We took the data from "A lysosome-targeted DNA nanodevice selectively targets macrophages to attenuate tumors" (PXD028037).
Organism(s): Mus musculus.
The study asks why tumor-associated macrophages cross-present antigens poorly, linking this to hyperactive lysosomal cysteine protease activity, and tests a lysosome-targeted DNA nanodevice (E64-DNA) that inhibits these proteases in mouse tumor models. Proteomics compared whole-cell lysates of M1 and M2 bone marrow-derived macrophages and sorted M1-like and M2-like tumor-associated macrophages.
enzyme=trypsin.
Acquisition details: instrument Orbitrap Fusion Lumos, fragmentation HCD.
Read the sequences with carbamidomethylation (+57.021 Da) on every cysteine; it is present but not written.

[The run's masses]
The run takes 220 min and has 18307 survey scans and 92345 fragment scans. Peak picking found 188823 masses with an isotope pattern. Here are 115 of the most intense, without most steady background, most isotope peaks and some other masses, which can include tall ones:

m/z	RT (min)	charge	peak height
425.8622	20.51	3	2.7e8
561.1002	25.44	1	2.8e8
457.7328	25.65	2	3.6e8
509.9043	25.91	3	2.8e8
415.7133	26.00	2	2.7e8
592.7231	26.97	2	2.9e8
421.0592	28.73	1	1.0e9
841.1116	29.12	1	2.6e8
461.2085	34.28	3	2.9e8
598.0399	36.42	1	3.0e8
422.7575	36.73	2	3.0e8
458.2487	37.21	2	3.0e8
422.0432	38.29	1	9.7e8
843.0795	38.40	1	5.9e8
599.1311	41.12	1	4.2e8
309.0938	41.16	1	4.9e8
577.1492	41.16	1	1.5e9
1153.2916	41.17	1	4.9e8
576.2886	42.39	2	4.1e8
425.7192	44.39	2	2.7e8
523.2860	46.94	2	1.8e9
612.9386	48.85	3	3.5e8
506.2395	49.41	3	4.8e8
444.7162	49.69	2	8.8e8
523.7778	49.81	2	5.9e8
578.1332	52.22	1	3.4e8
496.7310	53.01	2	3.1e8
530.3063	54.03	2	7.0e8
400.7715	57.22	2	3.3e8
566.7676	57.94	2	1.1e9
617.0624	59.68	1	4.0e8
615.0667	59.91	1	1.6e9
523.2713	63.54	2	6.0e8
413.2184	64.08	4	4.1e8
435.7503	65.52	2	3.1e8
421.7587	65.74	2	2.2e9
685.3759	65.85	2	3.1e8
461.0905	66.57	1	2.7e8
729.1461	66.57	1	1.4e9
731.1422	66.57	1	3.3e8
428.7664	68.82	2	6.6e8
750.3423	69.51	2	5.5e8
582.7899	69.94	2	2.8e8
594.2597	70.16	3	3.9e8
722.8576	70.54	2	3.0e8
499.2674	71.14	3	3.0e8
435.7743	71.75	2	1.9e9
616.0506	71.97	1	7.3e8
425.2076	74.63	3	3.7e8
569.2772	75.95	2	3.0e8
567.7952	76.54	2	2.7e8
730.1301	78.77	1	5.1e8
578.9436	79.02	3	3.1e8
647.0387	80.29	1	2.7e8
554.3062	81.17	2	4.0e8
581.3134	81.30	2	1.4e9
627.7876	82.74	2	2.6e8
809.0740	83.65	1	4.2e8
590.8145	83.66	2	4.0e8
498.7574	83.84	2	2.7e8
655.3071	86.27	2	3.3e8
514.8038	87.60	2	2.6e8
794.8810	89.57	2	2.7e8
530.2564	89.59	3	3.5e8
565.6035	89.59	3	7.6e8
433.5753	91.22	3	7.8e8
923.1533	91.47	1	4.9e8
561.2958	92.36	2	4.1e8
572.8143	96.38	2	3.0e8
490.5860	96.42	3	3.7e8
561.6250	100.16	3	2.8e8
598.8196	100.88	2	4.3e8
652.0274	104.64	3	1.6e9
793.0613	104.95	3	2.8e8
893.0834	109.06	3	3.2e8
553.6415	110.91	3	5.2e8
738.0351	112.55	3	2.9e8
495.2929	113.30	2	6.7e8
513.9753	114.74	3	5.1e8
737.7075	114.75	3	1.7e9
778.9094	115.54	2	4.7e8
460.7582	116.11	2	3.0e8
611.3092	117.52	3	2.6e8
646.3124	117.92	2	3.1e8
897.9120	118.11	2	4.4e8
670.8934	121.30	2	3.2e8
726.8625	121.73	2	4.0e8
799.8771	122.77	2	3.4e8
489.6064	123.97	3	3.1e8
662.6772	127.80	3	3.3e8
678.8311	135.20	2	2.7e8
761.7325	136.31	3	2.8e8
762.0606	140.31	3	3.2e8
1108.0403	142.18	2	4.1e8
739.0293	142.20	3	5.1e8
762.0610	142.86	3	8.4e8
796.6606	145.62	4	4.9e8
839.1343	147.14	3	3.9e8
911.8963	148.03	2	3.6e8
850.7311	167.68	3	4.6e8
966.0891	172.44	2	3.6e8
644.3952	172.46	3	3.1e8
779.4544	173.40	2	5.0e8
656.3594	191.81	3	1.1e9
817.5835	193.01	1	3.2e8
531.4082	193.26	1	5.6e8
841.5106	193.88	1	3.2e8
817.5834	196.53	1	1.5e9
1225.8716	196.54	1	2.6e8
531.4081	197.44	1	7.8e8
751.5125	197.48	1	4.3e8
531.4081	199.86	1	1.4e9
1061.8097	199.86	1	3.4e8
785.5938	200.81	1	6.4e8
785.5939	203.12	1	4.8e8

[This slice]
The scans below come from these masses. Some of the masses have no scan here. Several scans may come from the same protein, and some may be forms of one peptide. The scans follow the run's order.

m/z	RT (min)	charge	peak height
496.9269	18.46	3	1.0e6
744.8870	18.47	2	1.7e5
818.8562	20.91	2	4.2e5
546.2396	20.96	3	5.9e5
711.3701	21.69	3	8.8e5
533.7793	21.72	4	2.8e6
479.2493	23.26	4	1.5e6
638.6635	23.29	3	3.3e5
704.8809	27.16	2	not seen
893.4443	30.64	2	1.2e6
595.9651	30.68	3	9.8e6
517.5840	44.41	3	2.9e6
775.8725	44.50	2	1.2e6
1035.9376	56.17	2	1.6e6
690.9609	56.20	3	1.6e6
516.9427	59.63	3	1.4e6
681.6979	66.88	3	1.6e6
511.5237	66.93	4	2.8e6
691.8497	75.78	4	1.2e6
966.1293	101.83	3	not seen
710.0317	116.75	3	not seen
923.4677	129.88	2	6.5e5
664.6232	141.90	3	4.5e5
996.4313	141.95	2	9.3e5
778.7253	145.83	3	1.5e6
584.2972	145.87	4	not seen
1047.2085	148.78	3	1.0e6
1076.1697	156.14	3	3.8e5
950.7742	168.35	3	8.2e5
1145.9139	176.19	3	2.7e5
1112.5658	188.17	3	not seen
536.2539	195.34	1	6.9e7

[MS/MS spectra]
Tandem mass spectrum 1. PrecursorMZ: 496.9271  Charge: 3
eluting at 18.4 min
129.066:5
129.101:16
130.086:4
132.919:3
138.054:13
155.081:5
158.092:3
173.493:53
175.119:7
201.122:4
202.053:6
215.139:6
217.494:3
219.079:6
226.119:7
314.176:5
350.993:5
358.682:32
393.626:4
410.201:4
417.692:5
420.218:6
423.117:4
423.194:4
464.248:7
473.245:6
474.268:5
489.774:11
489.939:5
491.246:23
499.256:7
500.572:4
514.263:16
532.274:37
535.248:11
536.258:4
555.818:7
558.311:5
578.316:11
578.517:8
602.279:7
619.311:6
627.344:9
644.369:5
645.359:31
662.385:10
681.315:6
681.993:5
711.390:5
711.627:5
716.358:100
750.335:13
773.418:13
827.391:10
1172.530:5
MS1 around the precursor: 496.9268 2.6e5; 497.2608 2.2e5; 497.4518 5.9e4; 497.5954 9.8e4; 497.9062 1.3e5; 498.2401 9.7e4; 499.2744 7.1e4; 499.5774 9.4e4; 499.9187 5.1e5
Assignments: 129.101: y1-18; 130.086: y1-17; 201.122: int(SL); 226.119: int(QP); 314.176: b6-18(2+); 358.682: y6(2+); 491.246: y4; 514.263: b5-18; 532.274: b5; 602.279: y5-17; 619.311: y5; 627.344: b6-18; 645.359: b6; 716.358: y6; 773.418: b7; 827.391: y7-17
Peptide call: KQTSSLQPQSQEK
Assignment confidence: 90%
Source protein: WASH complex subunit 2 (Washc2, Q6PGL7)

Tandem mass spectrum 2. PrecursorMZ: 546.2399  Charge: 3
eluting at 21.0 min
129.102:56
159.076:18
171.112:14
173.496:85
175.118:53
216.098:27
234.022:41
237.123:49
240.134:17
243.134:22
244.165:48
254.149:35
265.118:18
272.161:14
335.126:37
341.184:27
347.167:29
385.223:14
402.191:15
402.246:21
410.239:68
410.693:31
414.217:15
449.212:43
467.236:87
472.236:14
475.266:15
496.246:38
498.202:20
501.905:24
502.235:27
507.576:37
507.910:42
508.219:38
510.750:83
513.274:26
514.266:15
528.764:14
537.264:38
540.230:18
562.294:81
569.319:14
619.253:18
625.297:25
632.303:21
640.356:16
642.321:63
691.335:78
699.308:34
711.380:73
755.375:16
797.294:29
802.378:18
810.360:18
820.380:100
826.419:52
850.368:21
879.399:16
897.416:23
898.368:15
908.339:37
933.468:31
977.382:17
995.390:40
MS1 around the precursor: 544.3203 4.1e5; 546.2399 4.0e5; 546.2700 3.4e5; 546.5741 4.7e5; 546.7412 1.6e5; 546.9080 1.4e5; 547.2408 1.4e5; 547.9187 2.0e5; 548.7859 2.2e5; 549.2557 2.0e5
Assignments: 129.102: y1-18; 240.134: b2-17; 244.165: y2; 385.223: b3; 410.239: y4-98; 449.212: y8-98(2+); 496.246: b4-17; 498.202: y8(2+); 508.219: y4; 513.274: b4; 540.230: precursor-18(3+); 619.253: y5-18; 625.297: b5-17; 642.321: b5; 699.308: y6-98; 797.294: y6; 897.416: y8-98; 977.382: y8-18; 995.390: y8
Peptide call: KQQQEPTCEPS[+79.9663]PK
Assignment confidence: 98%
Source protein: High mobility group protein HMGI-C (Hmga2, P52927)

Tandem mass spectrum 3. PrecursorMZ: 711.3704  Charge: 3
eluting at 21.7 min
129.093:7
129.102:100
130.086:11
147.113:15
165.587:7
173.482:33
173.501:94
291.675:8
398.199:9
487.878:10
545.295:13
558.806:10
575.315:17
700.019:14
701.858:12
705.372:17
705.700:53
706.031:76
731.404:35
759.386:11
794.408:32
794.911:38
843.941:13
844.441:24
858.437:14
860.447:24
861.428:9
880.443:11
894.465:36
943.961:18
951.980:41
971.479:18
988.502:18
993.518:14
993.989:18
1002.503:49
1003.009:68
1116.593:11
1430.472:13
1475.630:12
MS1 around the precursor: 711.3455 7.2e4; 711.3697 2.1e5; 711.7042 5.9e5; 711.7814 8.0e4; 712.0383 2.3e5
Assignments: 129.102: y1-18; 130.086: y1-17; 147.113: y1; 545.295: b5; 558.806: y10(2+); 575.315: y5; 705.372: precursor-18(3+); 705.700: precursor-17(3+); 706.031: precursor-17(3+) M+1; 731.404: y7; 794.408: y15(2+); 794.911: y15(2+) M+1; 843.941: y16(2+); 844.441: y16(2+) M+1; 858.437: b8; 860.447: y8; 894.465: y17(2+); 943.961: b18(2+); 951.980: y18(2+); 971.479: y9-17; 988.502: y9; 993.989: y19-17(2+); 1002.503: y19(2+); 1003.009: y19(2+) M+1; 1116.593: y10
Peptide call: KTDTVANQGTKQEGVSNQVK
Assignment confidence: 99%
Source protein: Ribosome-binding protein 1 (Rrbp1, Q99PL5)

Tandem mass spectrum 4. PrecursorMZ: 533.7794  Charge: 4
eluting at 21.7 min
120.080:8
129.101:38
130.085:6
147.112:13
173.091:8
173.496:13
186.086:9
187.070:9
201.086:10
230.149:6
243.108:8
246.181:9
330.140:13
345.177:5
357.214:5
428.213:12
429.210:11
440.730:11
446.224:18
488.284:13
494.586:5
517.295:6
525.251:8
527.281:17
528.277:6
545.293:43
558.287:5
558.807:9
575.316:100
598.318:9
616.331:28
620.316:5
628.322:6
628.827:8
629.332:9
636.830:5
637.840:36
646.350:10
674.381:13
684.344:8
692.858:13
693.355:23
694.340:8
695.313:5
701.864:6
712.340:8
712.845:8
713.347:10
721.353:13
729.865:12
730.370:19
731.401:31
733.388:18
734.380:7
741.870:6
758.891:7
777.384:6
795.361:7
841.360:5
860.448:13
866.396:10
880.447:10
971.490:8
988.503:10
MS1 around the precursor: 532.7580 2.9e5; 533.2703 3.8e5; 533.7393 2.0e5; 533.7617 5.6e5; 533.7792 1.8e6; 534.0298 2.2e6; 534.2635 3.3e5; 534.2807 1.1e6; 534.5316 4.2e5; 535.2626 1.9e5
The same neutral mass as scan 3, in a different charge state and at about the same time. Shared peaks include scan 3's b5, y1, y5, y7, y8, y9 and y10(2+).
Assignments: 129.101: y1-18; 130.085: y1-17; 147.112: y1; 173.091: b3(2+); 186.086: int(AN); 187.070: int(EG); 230.149: b2; 243.108: int(NQ); 246.181: y2; 330.140: int(SNQ); 345.177: b3; 357.214: y3-17; 428.213: b4-18; 429.210: int(VSNQ); 446.224: b4; 488.284: y4; 517.295: a5; 527.281: b5-18; 545.293: b5; 558.287: y5-17; 558.807: y10(2+); 575.316: y5; 598.318: b6-18; 616.331: b6; 628.322: b12-17(2+); 628.827: y12-18(2+); 629.332: y12-17(2+); 636.830: b12(2+); 637.840: y12(2+); 674.381: y6; 692.858: y13-18(2+); 693.355: y13-17(2+); 701.864: y13(2+); 713.347: b7-17; 721.353: b14-17(2+); 729.865: b14(2+); 730.370: b7; 731.401: y7; 758.891: y14(2+); 860.448: y8; 971.490: y9-17; 988.503: y9
Peptide call: KTDTVANQGTKQEGVSNQVK
Assignment confidence: 99%
Source protein: Ribosome-binding protein 1 (Rrbp1, Q99PL5)

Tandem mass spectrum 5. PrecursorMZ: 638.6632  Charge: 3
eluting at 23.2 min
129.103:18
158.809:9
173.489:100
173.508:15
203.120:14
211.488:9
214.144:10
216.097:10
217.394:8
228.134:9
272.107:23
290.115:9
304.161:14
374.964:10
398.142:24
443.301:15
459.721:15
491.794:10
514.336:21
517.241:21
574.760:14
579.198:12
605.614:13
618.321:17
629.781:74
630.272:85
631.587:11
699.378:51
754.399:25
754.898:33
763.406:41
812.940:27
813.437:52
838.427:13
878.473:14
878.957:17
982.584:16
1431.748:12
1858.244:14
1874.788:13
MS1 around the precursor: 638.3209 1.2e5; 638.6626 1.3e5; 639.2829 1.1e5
Assignments: 129.103: y1-18; 272.107: b3-18; 290.115: b3; 443.301: y4; 491.794: y9(2+); 514.336: y5; 517.241: b5; 699.378: y13(2+); 754.399: y14-18(2+); 754.898: y14-17(2+); 763.406: y14(2+); 812.940: y15(2+); 813.437: y15(2+) M+1; 878.473: y16(2+); 982.584: y9
Peptide call: ASMVQSQEAPKQDAPAKK
Assignment confidence: 90%
Source protein: Ribosome-binding protein 1 (Rrbp1, Q99PL5)

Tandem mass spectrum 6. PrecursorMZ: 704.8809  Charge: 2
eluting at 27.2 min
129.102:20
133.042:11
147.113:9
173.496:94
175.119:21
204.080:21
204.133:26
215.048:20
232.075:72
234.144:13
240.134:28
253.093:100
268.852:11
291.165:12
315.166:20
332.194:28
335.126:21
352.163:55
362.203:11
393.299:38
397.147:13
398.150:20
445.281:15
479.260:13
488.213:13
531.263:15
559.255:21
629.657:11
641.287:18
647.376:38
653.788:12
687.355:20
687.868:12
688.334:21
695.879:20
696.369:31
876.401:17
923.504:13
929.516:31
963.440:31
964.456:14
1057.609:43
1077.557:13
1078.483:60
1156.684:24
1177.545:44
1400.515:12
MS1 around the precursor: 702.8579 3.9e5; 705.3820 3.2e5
Assignments: 129.102: y1-18; 147.113: y1; 204.133: y2; 253.093: b2; 315.166: y3-17; 332.194: y3; 352.163: b3; 445.281: y4; 647.376: y11(2+); 695.879: precursor-18(2+); 696.369: precursor-17(2+); 929.516: y8; 1057.609: y9; 1077.557: b9; 1156.684: y10
Peptide call: DHVKEVQQLQGK
Assignment confidence: 99%
Source protein: Ribosome-binding protein 1 (Rrbp1, Q99PL5)

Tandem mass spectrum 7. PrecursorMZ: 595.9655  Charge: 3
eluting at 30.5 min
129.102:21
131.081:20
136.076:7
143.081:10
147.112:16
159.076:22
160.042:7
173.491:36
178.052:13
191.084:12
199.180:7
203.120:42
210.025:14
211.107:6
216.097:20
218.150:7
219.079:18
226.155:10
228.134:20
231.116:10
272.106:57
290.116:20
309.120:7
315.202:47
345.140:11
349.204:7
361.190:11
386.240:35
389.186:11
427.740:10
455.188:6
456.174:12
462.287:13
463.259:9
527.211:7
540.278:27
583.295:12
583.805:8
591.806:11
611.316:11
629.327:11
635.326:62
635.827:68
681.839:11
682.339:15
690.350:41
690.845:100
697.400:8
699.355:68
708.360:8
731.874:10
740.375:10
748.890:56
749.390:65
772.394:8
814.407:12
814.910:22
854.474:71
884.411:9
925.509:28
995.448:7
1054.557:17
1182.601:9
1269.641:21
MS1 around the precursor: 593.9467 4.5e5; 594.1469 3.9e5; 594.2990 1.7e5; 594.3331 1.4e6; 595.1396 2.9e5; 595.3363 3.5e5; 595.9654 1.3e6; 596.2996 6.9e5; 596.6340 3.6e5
Relative to scan 5, this peptide measures about 128.09 Da lighter. The peaks in common include scan 5's b3. Moved by the same mass, divided by the ion's charge: that scan's y4 to 315.202 (y3 here), y5 to 386.240 (y4 here), y9 to 854.474 (y8 here), y9(2+) to 427.740 (y8(2+) here), y13(2+) to 635.326 (y12(2+) here).
Assignments: 129.102: y1-18; 131.081: a2; 147.112: y1; 159.076: b2; 191.084: int(SM-28); 203.120: int(MV-28); 216.097: int(QS); 218.150: y2; 219.079: int(SM); 226.155: int(PK); 228.134: int(VQ); 231.116: int(MV); 272.106: b3-18; 290.116: b3; 315.202: y3; 345.140: int(SQE); 361.190: a4; 386.240: y4; 389.186: b4; 427.740: y8(2+); 463.259: y9(2+); 540.278: int(PKQDA); 583.295: y11-17(2+); 591.806: y11(2+); 611.316: y6-18; 629.327: y6; 635.326: y12(2+); 635.827: y12(2+) M+1; 690.350: y13-18(2+); 690.845: y13-17(2+); 699.355: y13(2+); 740.375: y14-17(2+); 748.890: y14(2+); 749.390: y14(2+) M+1; 814.407: y15(2+); 814.910: y15(2+) M+1; 854.474: y8; 925.509: y9; 1054.557: y10; 1182.601: y11; 1269.641: y12
Peptide call: ASMVQSQEAPKQDAPAK
Assignment confidence: 99%
Source protein: Ribosome-binding protein 1 (Rrbp1, Q99PL5)

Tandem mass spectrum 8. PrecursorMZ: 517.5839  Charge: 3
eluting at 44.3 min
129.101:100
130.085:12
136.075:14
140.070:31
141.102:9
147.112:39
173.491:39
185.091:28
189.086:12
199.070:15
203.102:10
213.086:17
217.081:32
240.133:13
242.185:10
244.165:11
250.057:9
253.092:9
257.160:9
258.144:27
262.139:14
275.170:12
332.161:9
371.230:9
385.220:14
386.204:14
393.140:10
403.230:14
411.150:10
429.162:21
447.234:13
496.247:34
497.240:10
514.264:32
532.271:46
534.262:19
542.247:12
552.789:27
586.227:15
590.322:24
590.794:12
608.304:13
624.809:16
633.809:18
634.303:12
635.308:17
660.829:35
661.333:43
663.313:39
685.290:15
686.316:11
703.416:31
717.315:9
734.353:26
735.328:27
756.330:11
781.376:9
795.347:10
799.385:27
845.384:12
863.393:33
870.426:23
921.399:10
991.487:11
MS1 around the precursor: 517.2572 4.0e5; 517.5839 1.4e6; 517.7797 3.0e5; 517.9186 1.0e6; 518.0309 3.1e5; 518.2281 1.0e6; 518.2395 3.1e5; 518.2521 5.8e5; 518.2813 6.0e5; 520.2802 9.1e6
Assignments: 129.101: y1-18; 130.085: y1-17; 147.112: y1; 189.086: int(TS); 199.070: int(SE-18); 203.102: a2; 213.086: b2-18; 217.081: int(SE); 242.185: int(LK); 257.160: y2-18; 258.144: y2-17; 275.170: y2; 332.161: y5(2+); 371.230: int(ELK); 385.220: y3-18; 386.204: y3-17; 403.230: y3; 429.162: b4-18; 496.247: y8(2+); 514.264: y4-18; 532.271: y4; 542.247: b5-18; 552.789: y9(2+); 608.304: y10-18(2+); 660.829: y11(2+); 661.333: y11(2+) M+1; 663.313: y5; 717.315: y6-17; 734.353: y6; 799.385: b7-18; 845.384: y7-18; 863.393: y7; 870.426: b8-18; 991.487: y8
Peptide call: ETSELKEAMEQQK
Assignment confidence: 99%
Source protein: Ribosome-binding protein 1 (Rrbp1, Q99PL5)

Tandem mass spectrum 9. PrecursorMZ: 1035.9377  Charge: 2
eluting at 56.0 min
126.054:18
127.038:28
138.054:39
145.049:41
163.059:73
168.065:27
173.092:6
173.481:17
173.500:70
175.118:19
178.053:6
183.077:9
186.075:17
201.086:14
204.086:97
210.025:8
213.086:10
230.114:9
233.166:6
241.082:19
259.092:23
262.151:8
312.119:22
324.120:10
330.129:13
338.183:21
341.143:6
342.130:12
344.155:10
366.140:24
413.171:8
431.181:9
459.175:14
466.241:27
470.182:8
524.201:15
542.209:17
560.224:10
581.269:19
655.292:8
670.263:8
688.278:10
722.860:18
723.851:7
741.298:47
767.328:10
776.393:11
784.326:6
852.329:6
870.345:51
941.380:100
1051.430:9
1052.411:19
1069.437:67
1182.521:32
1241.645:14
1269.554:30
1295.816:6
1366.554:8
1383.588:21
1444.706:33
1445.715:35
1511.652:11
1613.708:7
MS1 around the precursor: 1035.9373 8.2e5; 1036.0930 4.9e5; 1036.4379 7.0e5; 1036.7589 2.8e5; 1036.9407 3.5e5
Assignments: 173.092: a2; 175.118: y1; 183.077: b2-18; 201.086: b2; 230.114: int(TQ); 241.082: int(EE-18); 259.092: int(EE); 312.119: b3-18; 330.129: b3; 338.183: y2; 344.155: int(TQN); 459.175: b4; 466.241: y3; 542.209: b5-18; 560.224: b5; 581.269: y4; 670.263: b6-18; 688.278: b6; 741.298: y5; 852.329: y6-18; 870.345: y6; 941.380: y7; 1051.430: y8-18; 1052.411: y8-17; 1069.437: y8; 1182.521: y9; 1269.554: y10; 1366.554: y11-17; 1383.588: y11; 1511.652: y12
Peptide call: EAEETQNSLQAECDQYR
Assignment confidence: 99%
Source protein: Ribosome-binding protein 1 (Rrbp1, Q99PL5)

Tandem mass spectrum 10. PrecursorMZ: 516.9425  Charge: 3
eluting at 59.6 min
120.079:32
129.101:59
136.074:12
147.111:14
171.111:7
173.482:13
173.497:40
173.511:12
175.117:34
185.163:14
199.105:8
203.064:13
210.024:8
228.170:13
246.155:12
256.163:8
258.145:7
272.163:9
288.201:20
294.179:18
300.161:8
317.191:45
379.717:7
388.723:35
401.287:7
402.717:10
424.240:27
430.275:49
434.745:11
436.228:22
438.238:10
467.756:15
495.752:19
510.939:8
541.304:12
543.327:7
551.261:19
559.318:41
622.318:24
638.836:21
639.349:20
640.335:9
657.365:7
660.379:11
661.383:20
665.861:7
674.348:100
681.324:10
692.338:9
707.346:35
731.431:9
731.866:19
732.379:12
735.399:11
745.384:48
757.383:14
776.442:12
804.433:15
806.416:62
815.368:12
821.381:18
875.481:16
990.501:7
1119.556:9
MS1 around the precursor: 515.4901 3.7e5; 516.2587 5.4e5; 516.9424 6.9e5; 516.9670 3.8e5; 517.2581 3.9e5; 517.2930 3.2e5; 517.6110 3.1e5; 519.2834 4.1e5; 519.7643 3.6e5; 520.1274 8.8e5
Assignments: 120.079: imm F; 175.117: y1; 199.105: b2-17; 246.155: y2; 256.163: int(LAA); 300.161: y3-17; 317.191: y3; 402.717: b7(2+); 430.275: y4; 438.238: b8(2+); 495.752: b9(2+); 510.939: precursor-18(3+); 541.304: y5-18; 551.261: b10-18(2+); 559.318: y5; 639.349: b6-18; 640.335: b6-17; 657.365: b6; 674.348: y6; 745.384: y7; 776.442: a7; 804.433: b7; 990.501: b9
Peptide call: SKRPTSFADELAAR
Assignment confidence: 99%
Source protein: WASH complex subunit 2 (Washc2, Q6PGL7)

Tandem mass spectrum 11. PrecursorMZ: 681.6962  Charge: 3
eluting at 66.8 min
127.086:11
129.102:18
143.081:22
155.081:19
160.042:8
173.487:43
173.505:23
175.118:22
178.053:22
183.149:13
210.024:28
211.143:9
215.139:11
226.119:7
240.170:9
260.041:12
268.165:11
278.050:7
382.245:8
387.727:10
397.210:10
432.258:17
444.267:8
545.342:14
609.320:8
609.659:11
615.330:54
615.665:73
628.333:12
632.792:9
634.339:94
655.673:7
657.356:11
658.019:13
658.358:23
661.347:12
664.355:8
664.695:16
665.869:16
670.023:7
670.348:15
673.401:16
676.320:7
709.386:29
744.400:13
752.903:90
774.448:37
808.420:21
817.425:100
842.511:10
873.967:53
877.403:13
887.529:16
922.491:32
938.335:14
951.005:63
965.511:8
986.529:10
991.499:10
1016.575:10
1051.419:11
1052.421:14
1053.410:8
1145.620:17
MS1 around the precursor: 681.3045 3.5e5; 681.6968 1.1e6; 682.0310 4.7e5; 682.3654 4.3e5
Assignments: 127.086: int(GP-28); 143.081: b2; 155.081: int(GP); 175.118: y1; 183.149: int(PL-28); 211.143: int(PL); 215.139: int(IT); 226.119: int(AGP); 268.165: int(GPL); 387.727: y6(2+); 397.210: int(GPLE); 432.258: y3; 444.267: y7(2+); 545.342: y4; 615.330: y16(3+); 615.665: y16(3+) M+1; 634.339: y17(3+); 657.356: y11-17(2+); 658.019: y18(3+); 658.358: y18(3+) M+1; 665.869: y11(2+); 673.401: y5; 709.386: y12(2+); 752.903: y13(2+); 774.448: y6; 808.420: y14-18(2+); 817.425: y14(2+); 873.967: y15(2+); 887.529: y7; 922.491: y16(2+); 951.005: y17(2+); 986.529: y18(2+); 1016.575: y8; 1145.620: y9
Peptide call: AAGPLESSGKEEITQLKER
Assignment confidence: 99%
Source protein: Ribosome-binding protein 1 (Rrbp1, Q99PL5)

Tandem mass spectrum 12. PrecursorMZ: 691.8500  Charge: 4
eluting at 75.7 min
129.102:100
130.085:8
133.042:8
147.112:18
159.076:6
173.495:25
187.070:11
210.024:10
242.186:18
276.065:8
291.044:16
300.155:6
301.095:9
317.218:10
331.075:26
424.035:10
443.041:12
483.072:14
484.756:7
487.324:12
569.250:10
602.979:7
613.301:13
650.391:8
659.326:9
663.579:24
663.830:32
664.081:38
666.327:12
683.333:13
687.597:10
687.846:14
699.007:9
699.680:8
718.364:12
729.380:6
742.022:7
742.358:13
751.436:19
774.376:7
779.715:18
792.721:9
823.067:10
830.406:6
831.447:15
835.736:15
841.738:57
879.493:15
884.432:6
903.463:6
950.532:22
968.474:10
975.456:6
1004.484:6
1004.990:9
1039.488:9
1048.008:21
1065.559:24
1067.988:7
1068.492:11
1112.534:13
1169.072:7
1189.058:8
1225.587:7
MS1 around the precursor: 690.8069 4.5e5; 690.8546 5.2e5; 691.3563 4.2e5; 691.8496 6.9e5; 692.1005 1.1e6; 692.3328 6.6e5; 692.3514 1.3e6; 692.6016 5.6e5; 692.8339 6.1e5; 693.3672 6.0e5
Assignments: 129.102: y1-18; 130.085: y1-17; 147.112: y1; 242.186: b2; 300.155: int(GEL); 484.756: y8(2+); 663.579: y23(4+); 663.830: y23(4+) M+1; 664.081: y23(4+) M+2; 687.597: precursor-17(4+); 687.846: precursor-17(4+) M+1; 699.007: y18(3+); 718.364: y6; 742.022: y19(3+); 742.358: y19(3+) M+1; 779.715: y20(3+); 792.721: b21(3+); 831.447: y7; 841.738: y22(3+); 884.432: y23(3+); 903.463: y15(2+); 1004.484: y17(2+); 1004.990: y17(2+) M+1; 1039.488: y18-17(2+); 1048.008: y18(2+); 1112.534: y19(2+); 1169.072: y20(2+)
Peptide call: LKGELESSDQVREHTSHLEAELEK
Assignment confidence: 99%
Source protein: Ribosome-binding protein 1 (Rrbp1, Q99PL5)

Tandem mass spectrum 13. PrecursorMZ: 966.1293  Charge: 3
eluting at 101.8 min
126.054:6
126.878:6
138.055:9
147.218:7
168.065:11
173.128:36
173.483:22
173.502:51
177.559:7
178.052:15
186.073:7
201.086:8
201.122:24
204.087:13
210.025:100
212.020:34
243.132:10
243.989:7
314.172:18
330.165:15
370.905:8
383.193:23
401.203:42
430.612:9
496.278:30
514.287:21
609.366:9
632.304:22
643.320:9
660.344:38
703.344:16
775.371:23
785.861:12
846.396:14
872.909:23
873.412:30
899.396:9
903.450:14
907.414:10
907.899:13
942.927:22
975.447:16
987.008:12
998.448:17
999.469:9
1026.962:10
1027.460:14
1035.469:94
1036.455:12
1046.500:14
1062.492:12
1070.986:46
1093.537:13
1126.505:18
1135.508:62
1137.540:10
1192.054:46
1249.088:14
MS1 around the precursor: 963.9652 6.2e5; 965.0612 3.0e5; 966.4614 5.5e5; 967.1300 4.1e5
Assignments: 173.128: a2; 201.086: int(EA); 201.122: b2; 314.172: int(IEA); 330.165: b3; 383.193: b4-18; 401.203: b4; 496.278: b5-18; 514.287: b5; 609.366: b6-18; 643.320: y5-17; 660.344: y5; 775.371: y6; 785.861: y14(2+); 846.396: y7; 907.414: y16(2+); 942.927: y17(2+); 975.447: y8; 998.448: y18-17(2+); 1026.962: y19-17(2+); 1027.460: y19-17(2+) M+1; 1035.469: y19(2+); 1046.500: y9; 1062.492: y20-17(2+); 1070.986: y20(2+); 1126.505: y21-18(2+); 1135.508: y21(2+); 1192.054: y22(2+)
Peptide call: SIEALLEAGQAQDTQASHAEAN[+0.9840]QQQTR
Assignment confidence: 99%
Source protein: Ribosome-binding protein 1 (Rrbp1, Q99PL5)

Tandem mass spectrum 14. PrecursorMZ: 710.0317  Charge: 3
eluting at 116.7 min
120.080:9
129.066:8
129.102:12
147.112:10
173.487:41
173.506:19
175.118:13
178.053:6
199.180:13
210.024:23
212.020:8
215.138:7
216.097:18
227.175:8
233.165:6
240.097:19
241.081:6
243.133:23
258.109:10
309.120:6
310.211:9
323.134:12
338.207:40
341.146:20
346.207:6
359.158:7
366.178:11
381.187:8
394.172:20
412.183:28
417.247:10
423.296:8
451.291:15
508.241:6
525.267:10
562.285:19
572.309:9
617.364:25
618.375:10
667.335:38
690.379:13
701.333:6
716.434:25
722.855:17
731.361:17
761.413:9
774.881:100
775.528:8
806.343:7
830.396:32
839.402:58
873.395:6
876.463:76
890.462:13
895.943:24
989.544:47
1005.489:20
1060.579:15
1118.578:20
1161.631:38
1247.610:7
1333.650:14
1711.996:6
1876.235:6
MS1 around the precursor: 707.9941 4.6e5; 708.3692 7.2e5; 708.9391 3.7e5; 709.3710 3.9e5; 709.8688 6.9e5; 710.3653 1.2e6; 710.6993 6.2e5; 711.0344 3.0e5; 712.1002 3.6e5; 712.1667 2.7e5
Assignments: 129.102: y1-18; 147.112: y1; 199.180: int(LL-28); 215.138: int(LE-28); 216.097: int(SQ); 227.175: int(LL); 243.133: int(LE); 310.211: a3; 338.207: b3; 346.207: y3; 423.296: a4; 451.291: b4; 562.285: y5; 667.335: y12(2+); 690.379: y6; 722.855: y13-17(2+); 731.361: y13(2+); 761.413: y7; 774.881: y14(2+); 830.396: y15-18(2+); 839.402: y15(2+); 890.462: y8; 895.943: y16(2+); 1005.489: y9; 1118.578: y10; 1333.650: y12
Peptide call: [-17.0265]-QLLLESQSQLDEAKSEAQK
Assignment confidence: 99%
Source protein: Ribosome-binding protein 1 (Rrbp1, Q99PL5)
Looks chimeric with: EQTALCVSILER (2+), giving 175.118: y1; 258.109: b2; 359.158: b3; 417.247: y3; 617.364: y5; 716.434: y6; 876.463: y7; 989.544: y8; 1060.579: y9; 1161.631: y10

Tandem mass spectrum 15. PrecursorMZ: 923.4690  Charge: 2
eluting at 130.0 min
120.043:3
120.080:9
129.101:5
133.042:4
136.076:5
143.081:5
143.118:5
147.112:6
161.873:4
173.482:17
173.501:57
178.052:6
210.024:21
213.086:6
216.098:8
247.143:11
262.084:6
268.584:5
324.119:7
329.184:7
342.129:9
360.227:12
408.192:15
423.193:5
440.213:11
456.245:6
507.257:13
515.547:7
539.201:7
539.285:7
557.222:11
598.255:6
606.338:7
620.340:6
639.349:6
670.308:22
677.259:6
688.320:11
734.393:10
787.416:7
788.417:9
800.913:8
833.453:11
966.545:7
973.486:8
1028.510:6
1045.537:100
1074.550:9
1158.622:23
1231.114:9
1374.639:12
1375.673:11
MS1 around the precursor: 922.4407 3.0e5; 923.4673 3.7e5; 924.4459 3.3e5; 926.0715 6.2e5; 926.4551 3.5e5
Assignments: 133.042: imm C(cam); 147.112: y1; 213.086: b2-18; 216.098: int(SQ); 262.084: int(TC); 329.184: int(SQL); 342.129: b3-18; 408.192: y3; 440.213: int(PDVGA); 507.257: y4; 539.285: int(PDVGAV); 557.222: b5-18; 606.338: y5; 670.308: b6-18; 688.320: b6; 734.393: y7; 833.453: y8; 1028.510: y10-17; 1045.537: y10; 1158.622: y11
Peptide call: ETESQLLPDVGAVVTCK
Assignment confidence: 99%
Source protein: Exosome complex component CSL4 (Exosc1, Q9DAA6)

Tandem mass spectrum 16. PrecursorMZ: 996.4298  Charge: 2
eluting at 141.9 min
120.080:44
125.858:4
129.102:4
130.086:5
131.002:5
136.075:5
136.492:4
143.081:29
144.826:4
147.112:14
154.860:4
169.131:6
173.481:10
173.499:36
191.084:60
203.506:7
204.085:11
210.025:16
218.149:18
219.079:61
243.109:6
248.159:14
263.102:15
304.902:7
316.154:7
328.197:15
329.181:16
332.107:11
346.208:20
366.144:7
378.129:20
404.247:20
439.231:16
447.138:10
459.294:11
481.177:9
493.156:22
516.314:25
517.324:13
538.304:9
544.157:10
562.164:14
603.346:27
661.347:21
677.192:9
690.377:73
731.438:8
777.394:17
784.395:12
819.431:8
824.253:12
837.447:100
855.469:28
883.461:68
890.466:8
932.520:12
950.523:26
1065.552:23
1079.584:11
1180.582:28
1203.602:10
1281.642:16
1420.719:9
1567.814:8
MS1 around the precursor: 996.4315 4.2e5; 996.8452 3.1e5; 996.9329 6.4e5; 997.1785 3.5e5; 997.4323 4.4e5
Assignments: 120.080: imm F; 129.102: y1-18; 130.086: y1-17; 147.112: y1; 191.084: a2; 218.149: y2; 219.079: b2; 263.102: int(FD); 328.197: y3-18; 329.181: y3-17; 332.107: int(DDT); 346.208: y3; 366.144: b3; 378.129: int(FDD); 447.138: int(DDDT); 459.294: y4; 481.177: b4; 493.156: int(FDDD); 516.314: y5; 603.346: y6; 690.377: y7; 819.431: y8-18; 837.447: y8; 932.520: y9-18; 950.523: y9; 1065.552: y10; 1180.582: y11; 1281.642: y12
Peptide call: SMFDDDTDDIFSSGLQAK
Assignment confidence: 99%
Source protein: WASH complex subunit 2 (Washc2, Q6PGL7)

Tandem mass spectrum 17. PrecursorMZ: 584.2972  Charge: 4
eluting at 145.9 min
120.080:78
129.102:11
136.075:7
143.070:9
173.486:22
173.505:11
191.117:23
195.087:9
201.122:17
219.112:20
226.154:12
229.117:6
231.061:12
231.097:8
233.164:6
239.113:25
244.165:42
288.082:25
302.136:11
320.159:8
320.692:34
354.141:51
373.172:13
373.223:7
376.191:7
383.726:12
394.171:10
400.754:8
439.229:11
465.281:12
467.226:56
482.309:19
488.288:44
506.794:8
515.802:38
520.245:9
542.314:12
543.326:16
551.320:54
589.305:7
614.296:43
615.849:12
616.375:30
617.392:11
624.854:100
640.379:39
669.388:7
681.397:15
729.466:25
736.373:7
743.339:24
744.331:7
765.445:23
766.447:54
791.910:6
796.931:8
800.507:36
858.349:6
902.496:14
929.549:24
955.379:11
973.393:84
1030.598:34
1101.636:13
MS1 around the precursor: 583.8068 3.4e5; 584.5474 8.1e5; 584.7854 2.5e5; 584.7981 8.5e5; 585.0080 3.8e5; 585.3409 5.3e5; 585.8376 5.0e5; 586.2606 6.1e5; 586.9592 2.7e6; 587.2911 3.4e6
Assignments: 120.080: imm F; 129.102: y1-18; 191.117: int(FA-28); 201.122: int(DI-28); 219.112: int(FA); 226.154: y2-18; 229.117: int(DI); 231.061: int(DD); 231.097: int(TE); 239.113: b2; 244.165: y2; 302.136: int(ATE); 320.159: int(FAT); 354.141: b3; 373.172: int(ATEA); 373.223: y3-18; 376.191: int(DIF); 400.754: y7(2+); 439.229: a4; 465.281: y8(2+); 467.226: b4; 488.288: y4; 506.794: y9-18(2+); 515.802: y9(2+); 542.314: y10-18(2+); 551.320: y10(2+); 614.296: b5; 615.849: y11-18(2+); 624.854: y11(2+); 681.397: y12(2+); 729.466: y6; 743.339: b6; 800.507: y7; 929.549: y8; 955.379: b8-18; 973.393: b8; 1030.598: y9; 1101.636: y10
Peptide call: THDIFEDDIFATEAIKPFPK
Assignment confidence: 99%
Source protein: WASH complex subunit 2 (Washc2, Q6PGL7)

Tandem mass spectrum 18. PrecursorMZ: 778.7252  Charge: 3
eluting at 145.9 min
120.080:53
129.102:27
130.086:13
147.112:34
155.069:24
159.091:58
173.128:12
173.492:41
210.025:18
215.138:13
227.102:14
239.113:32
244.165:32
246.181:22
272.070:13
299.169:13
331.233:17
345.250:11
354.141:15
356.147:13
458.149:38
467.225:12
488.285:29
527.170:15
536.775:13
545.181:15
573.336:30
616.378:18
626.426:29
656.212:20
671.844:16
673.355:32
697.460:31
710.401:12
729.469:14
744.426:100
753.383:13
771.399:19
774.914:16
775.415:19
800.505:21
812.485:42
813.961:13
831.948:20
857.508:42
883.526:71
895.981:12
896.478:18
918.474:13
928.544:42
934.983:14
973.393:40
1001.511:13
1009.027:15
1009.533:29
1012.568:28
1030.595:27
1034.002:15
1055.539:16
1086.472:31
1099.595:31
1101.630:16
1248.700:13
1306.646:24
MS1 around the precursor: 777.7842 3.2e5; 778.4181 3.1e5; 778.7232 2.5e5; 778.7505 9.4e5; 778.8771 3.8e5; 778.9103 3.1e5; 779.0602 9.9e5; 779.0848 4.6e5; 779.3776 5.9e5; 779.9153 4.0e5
The same neutral mass as scan 17, at another charge and at about the same time. Shared peaks include that scan's b4, b8, y2, y4, y6, y7, y9 and y10.
Assignments: 120.080: imm F; 129.102: y1-18; 130.086: y1-17; 147.112: y1; 239.113: b2; 244.165: y2; 354.141: b3; 467.225: b4; 488.285: y4; 616.378: y5; 729.469: y6; 800.505: y7; 973.393: b8; 1030.595: y9; 1086.472: b9; 1101.630: y10; 1248.700: y11
Peptide call: THDIFEDDIFATEAIKPFPK
Assignment confidence: 99%
Source protein: WASH complex subunit 2 (Washc2, Q6PGL7)
Looks chimeric with: IGQGASGTVFTATDVALGQEVAIK (3+), giving 299.169: b3; 331.233: y3; 744.426: y7; 771.399: b9; 857.508: y8; 918.474: b10; 928.544: y9

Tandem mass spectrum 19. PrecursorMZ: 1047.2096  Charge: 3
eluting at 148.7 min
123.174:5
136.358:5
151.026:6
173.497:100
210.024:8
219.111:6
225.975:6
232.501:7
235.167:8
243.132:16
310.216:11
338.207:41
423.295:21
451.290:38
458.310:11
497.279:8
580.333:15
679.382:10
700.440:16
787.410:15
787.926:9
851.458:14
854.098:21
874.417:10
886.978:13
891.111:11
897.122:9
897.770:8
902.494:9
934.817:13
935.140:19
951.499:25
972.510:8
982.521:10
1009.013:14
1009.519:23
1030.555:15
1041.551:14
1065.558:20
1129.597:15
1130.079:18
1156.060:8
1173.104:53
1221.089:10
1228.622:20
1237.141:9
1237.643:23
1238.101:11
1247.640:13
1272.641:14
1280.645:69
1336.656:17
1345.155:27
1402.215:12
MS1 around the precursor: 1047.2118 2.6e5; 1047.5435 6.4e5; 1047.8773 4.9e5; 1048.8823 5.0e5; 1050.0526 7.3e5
Against scan 14, this peptide measures about 1011.53 Da heavier. Recurring here: scan 14's b3 and b4. Moved by the same mass, divided by the ion's charge: scan 14's y12(2+) to 1173.104 (y21(2+) here), y13(2+) to 1237.141 (y22(2+) here), y14(2+) to 1280.645 (y23(2+) here), y15(2+) to 1345.155 (y24(2+) here).
Assignments: 243.132: int(LE); 310.216: a3; 338.207: b3; 423.295: a4; 451.290: b4; 458.310: y4; 580.333: b5; 679.382: y12(2+); 700.440: y6; 787.410: y14(2+); 851.458: y15(2+); 886.978: y16(2+); 902.494: y8; 951.499: y17(2+); 1009.013: y18(2+); 1009.519: y18(2+) M+1; 1030.555: y9; 1065.558: y19(2+); 1129.597: y20(2+); 1173.104: y21(2+); 1228.622: y22-17(2+); 1237.141: y22(2+); 1237.643: y22(2+) M+1; 1280.645: y23(2+); 1336.656: y24-17(2+); 1345.155: y24(2+)
Peptide call: [-17.0265]-QLLLESQSQLDEAKSEAQKQSDELALVR
Assignment confidence: 99%
Source protein: Ribosome-binding protein 1 (Rrbp1, Q99PL5)

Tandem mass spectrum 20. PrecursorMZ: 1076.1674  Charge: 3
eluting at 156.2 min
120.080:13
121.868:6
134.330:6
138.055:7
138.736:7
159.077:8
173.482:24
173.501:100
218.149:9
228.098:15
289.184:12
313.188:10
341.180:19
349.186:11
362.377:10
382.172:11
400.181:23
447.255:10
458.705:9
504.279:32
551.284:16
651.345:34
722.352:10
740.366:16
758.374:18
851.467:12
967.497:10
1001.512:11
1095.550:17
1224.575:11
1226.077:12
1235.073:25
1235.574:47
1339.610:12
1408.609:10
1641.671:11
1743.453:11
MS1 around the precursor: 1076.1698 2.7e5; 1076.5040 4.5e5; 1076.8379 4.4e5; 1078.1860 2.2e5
Assignments: 120.080: imm F; 159.077: b2; 218.149: y2; 228.098: b3-18; 289.184: y3; 341.180: b4-18; 400.181: int(PSSQ); 447.255: y5; 504.279: y6; 651.345: y7; 740.366: b8-18; 758.374: b8; 851.467: y9; 1095.550: y11; 1224.575: y12; 1226.077: y24-18(2+); 1235.073: y24(2+); 1235.574: y24(2+) M+1; 1339.610: y13
Peptide call: SASLPSSQPPTSVSLFGDEDEEDSLFGSAAAK
Assignment confidence: 90%
Source protein: WASH complex subunit 2 (Washc2, Q6PGL7)

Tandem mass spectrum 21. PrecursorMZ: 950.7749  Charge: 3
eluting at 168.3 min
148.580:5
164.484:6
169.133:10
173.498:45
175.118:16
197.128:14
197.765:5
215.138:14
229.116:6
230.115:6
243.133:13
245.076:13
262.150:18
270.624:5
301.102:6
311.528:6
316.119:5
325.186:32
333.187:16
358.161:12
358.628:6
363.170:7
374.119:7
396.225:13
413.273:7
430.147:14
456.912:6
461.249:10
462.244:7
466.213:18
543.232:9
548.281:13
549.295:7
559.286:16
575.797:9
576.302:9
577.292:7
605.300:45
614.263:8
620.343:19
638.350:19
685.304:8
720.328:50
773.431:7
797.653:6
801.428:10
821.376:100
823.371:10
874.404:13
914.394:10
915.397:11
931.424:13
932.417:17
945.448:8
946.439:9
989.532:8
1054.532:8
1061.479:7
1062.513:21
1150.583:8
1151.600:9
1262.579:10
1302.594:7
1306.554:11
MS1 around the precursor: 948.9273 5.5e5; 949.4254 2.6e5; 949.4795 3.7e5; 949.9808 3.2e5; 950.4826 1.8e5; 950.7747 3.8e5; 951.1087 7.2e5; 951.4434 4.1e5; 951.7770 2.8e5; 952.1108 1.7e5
Assignments: 169.133: int(PV-28); 175.118: y1; 197.128: int(PV); 215.138: a2; 229.116: int(DL); 230.115: int(QT); 243.133: b2; 245.076: int(ED); 262.150: y2; 325.186: int(PVQ); 333.187: y3; 358.161: int(DLE); 374.119: int(EDE); 396.225: int(PVQA); 461.249: y4; 466.213: y9-18(2+); 548.281: y5; 549.295: b5-18; 559.286: int(PVQAY); 605.300: y6; 620.343: b6-18; 638.350: b6; 720.328: y7; 801.428: b7; 821.376: y8; 823.371: y15-18(2+); 931.424: y9-18; 932.417: y17(2+); 1062.513: y10; 1302.594: b11
Peptide call: ELPVQAYWEADLEDELQTDGSQASR
Assignment confidence: 99%
Source protein: BH3-interacting domain death agonist (Bid, P70444)

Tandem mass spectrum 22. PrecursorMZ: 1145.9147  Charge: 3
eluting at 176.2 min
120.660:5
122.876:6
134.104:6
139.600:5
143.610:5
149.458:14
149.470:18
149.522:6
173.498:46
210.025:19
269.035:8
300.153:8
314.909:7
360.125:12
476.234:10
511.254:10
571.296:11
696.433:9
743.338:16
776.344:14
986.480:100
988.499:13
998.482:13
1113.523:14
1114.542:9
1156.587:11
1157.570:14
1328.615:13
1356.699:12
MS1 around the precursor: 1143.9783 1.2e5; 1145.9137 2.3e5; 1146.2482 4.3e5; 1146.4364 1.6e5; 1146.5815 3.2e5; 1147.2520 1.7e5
Assignments: 300.153: b3; 476.234: y4; 511.254: int(PLGQD); 743.338: b7; 776.344: y7; 986.480: y9; 998.482: b10; 1113.523: b11; 1156.587: y11; 1356.699: y13
Peptide call: ALDRN[+0.9840]GDGVVDIGELQQGLQSLGIPLGQDAEEK
Assignment confidence: 80%
Next best: something unlisted - 20%
Source protein: Mitochondrial adenyl nucleotide antiporter SLC25A24 (Slc25a24, Q8BMD8), if the peptide is right

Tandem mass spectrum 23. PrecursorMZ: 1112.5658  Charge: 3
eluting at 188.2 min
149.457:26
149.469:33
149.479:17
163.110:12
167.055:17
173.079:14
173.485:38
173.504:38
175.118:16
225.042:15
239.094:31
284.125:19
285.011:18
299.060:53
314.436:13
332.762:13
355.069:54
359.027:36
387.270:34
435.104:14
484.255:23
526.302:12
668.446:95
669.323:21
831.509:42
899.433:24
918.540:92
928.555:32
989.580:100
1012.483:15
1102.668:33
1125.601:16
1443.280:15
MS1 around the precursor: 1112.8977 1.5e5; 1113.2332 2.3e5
Assignments: 175.118: y1; 284.125: b3-18; 387.270: y3; 668.446: y6; 669.323: b7; 831.509: y7; 899.433: b9; 918.540: y8; 989.580: y9; 1102.668: y10; 1125.601: b11
Peptide call: DSVNPGVMVLLSCGALSSTCGQLASYPLALVR
Assignment confidence: 90%
Source protein: Mitochondrial adenyl nucleotide antiporter SLC25A24 (Slc25a24, Q8BMD8)

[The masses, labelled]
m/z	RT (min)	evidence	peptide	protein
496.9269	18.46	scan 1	KQTSSLQPQSQEK	Washc2
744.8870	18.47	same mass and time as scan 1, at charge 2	KQTSSLQPQSQEK	Washc2
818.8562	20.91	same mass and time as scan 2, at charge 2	KQQQEPTCEPS[+79.9663]PK	Hmga2
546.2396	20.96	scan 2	KQQQEPTCEPS[+79.9663]PK	Hmga2
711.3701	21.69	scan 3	KTDTVANQGTKQEGVSNQVK	Rrbp1
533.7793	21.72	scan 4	KTDTVANQGTKQEGVSNQVK	Rrbp1
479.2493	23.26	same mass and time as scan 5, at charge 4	ASMVQSQEAPKQDAPAKK	Rrbp1
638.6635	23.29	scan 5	ASMVQSQEAPKQDAPAKK	Rrbp1
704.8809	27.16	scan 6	DHVKEVQQLQGK	Rrbp1
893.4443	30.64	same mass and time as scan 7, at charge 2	ASMVQSQEAPKQDAPAK	Rrbp1
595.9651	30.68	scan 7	ASMVQSQEAPKQDAPAK	Rrbp1
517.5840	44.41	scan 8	ETSELKEAMEQQK	Rrbp1
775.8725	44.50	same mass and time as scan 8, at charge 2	ETSELKEAMEQQK	Rrbp1
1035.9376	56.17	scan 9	EAEETQNSLQAECDQYR	Rrbp1
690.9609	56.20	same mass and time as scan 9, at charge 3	EAEETQNSLQAECDQYR	Rrbp1
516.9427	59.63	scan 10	SKRPTSFADELAAR	Washc2
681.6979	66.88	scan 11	AAGPLESSGKEEITQLKER	Rrbp1
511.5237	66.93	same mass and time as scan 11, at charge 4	AAGPLESSGKEEITQLKER	Rrbp1
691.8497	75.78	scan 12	LKGELESSDQVREHTSHLEAELEK	Rrbp1
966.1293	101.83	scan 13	SIEALLEAGQAQDTQASHAEAN[+0.9840]QQQTR	Rrbp1
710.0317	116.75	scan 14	[-17.0265]-QLLLESQSQLDEAKSEAQK	Rrbp1
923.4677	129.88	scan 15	ETESQLLPDVGAVVTCK	Exosc1
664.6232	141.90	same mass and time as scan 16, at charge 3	SMFDDDTDDIFSSGLQAK	Washc2
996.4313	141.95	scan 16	SMFDDDTDDIFSSGLQAK	Washc2
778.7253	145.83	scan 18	THDIFEDDIFATEAIKPFPK	Washc2
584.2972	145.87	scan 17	THDIFEDDIFATEAIKPFPK	Washc2
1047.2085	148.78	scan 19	[-17.0265]-QLLLESQSQLDEAKSEAQKQSDELALVR	Rrbp1
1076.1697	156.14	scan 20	SASLPSSQPPTSVSLFGDEDEEDSLFGSAAAK	Washc2
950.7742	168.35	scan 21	ELPVQAYWEADLEDELQTDGSQASR	Bid
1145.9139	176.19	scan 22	ALDRN[+0.9840]GDGVVDIGELQQGLQSLGIPLGQDAEEK (uncertain)	Slc25a24, if the peptide is right
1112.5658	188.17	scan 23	DSVNPGVMVLLSCGALSSTCGQLASYPLALVR	Slc25a24
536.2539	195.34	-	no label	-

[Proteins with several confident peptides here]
- Scans 1, 10, 16, 17, 18 and 20: 5 peptides of WASH complex subunit 2 (Washc2, Q6PGL7). These scans cover residues 279-292, 552-596, 1224-1243 and 1282-1299 of its 1334 residues.
- Scans 3, 4, 5, 6, 7, 8, 9, 11, 12, 13, 14 and 19: 11 peptides of Ribosome-binding protein 1 (Rrbp1, Q99PL5). These scans cover residues 742-761, 813-830, 971-982, 1162-1188, 1202-1214, 1315-1331, 1383-1406, 1427-1454 and 1529-1547 of its 1605 residues.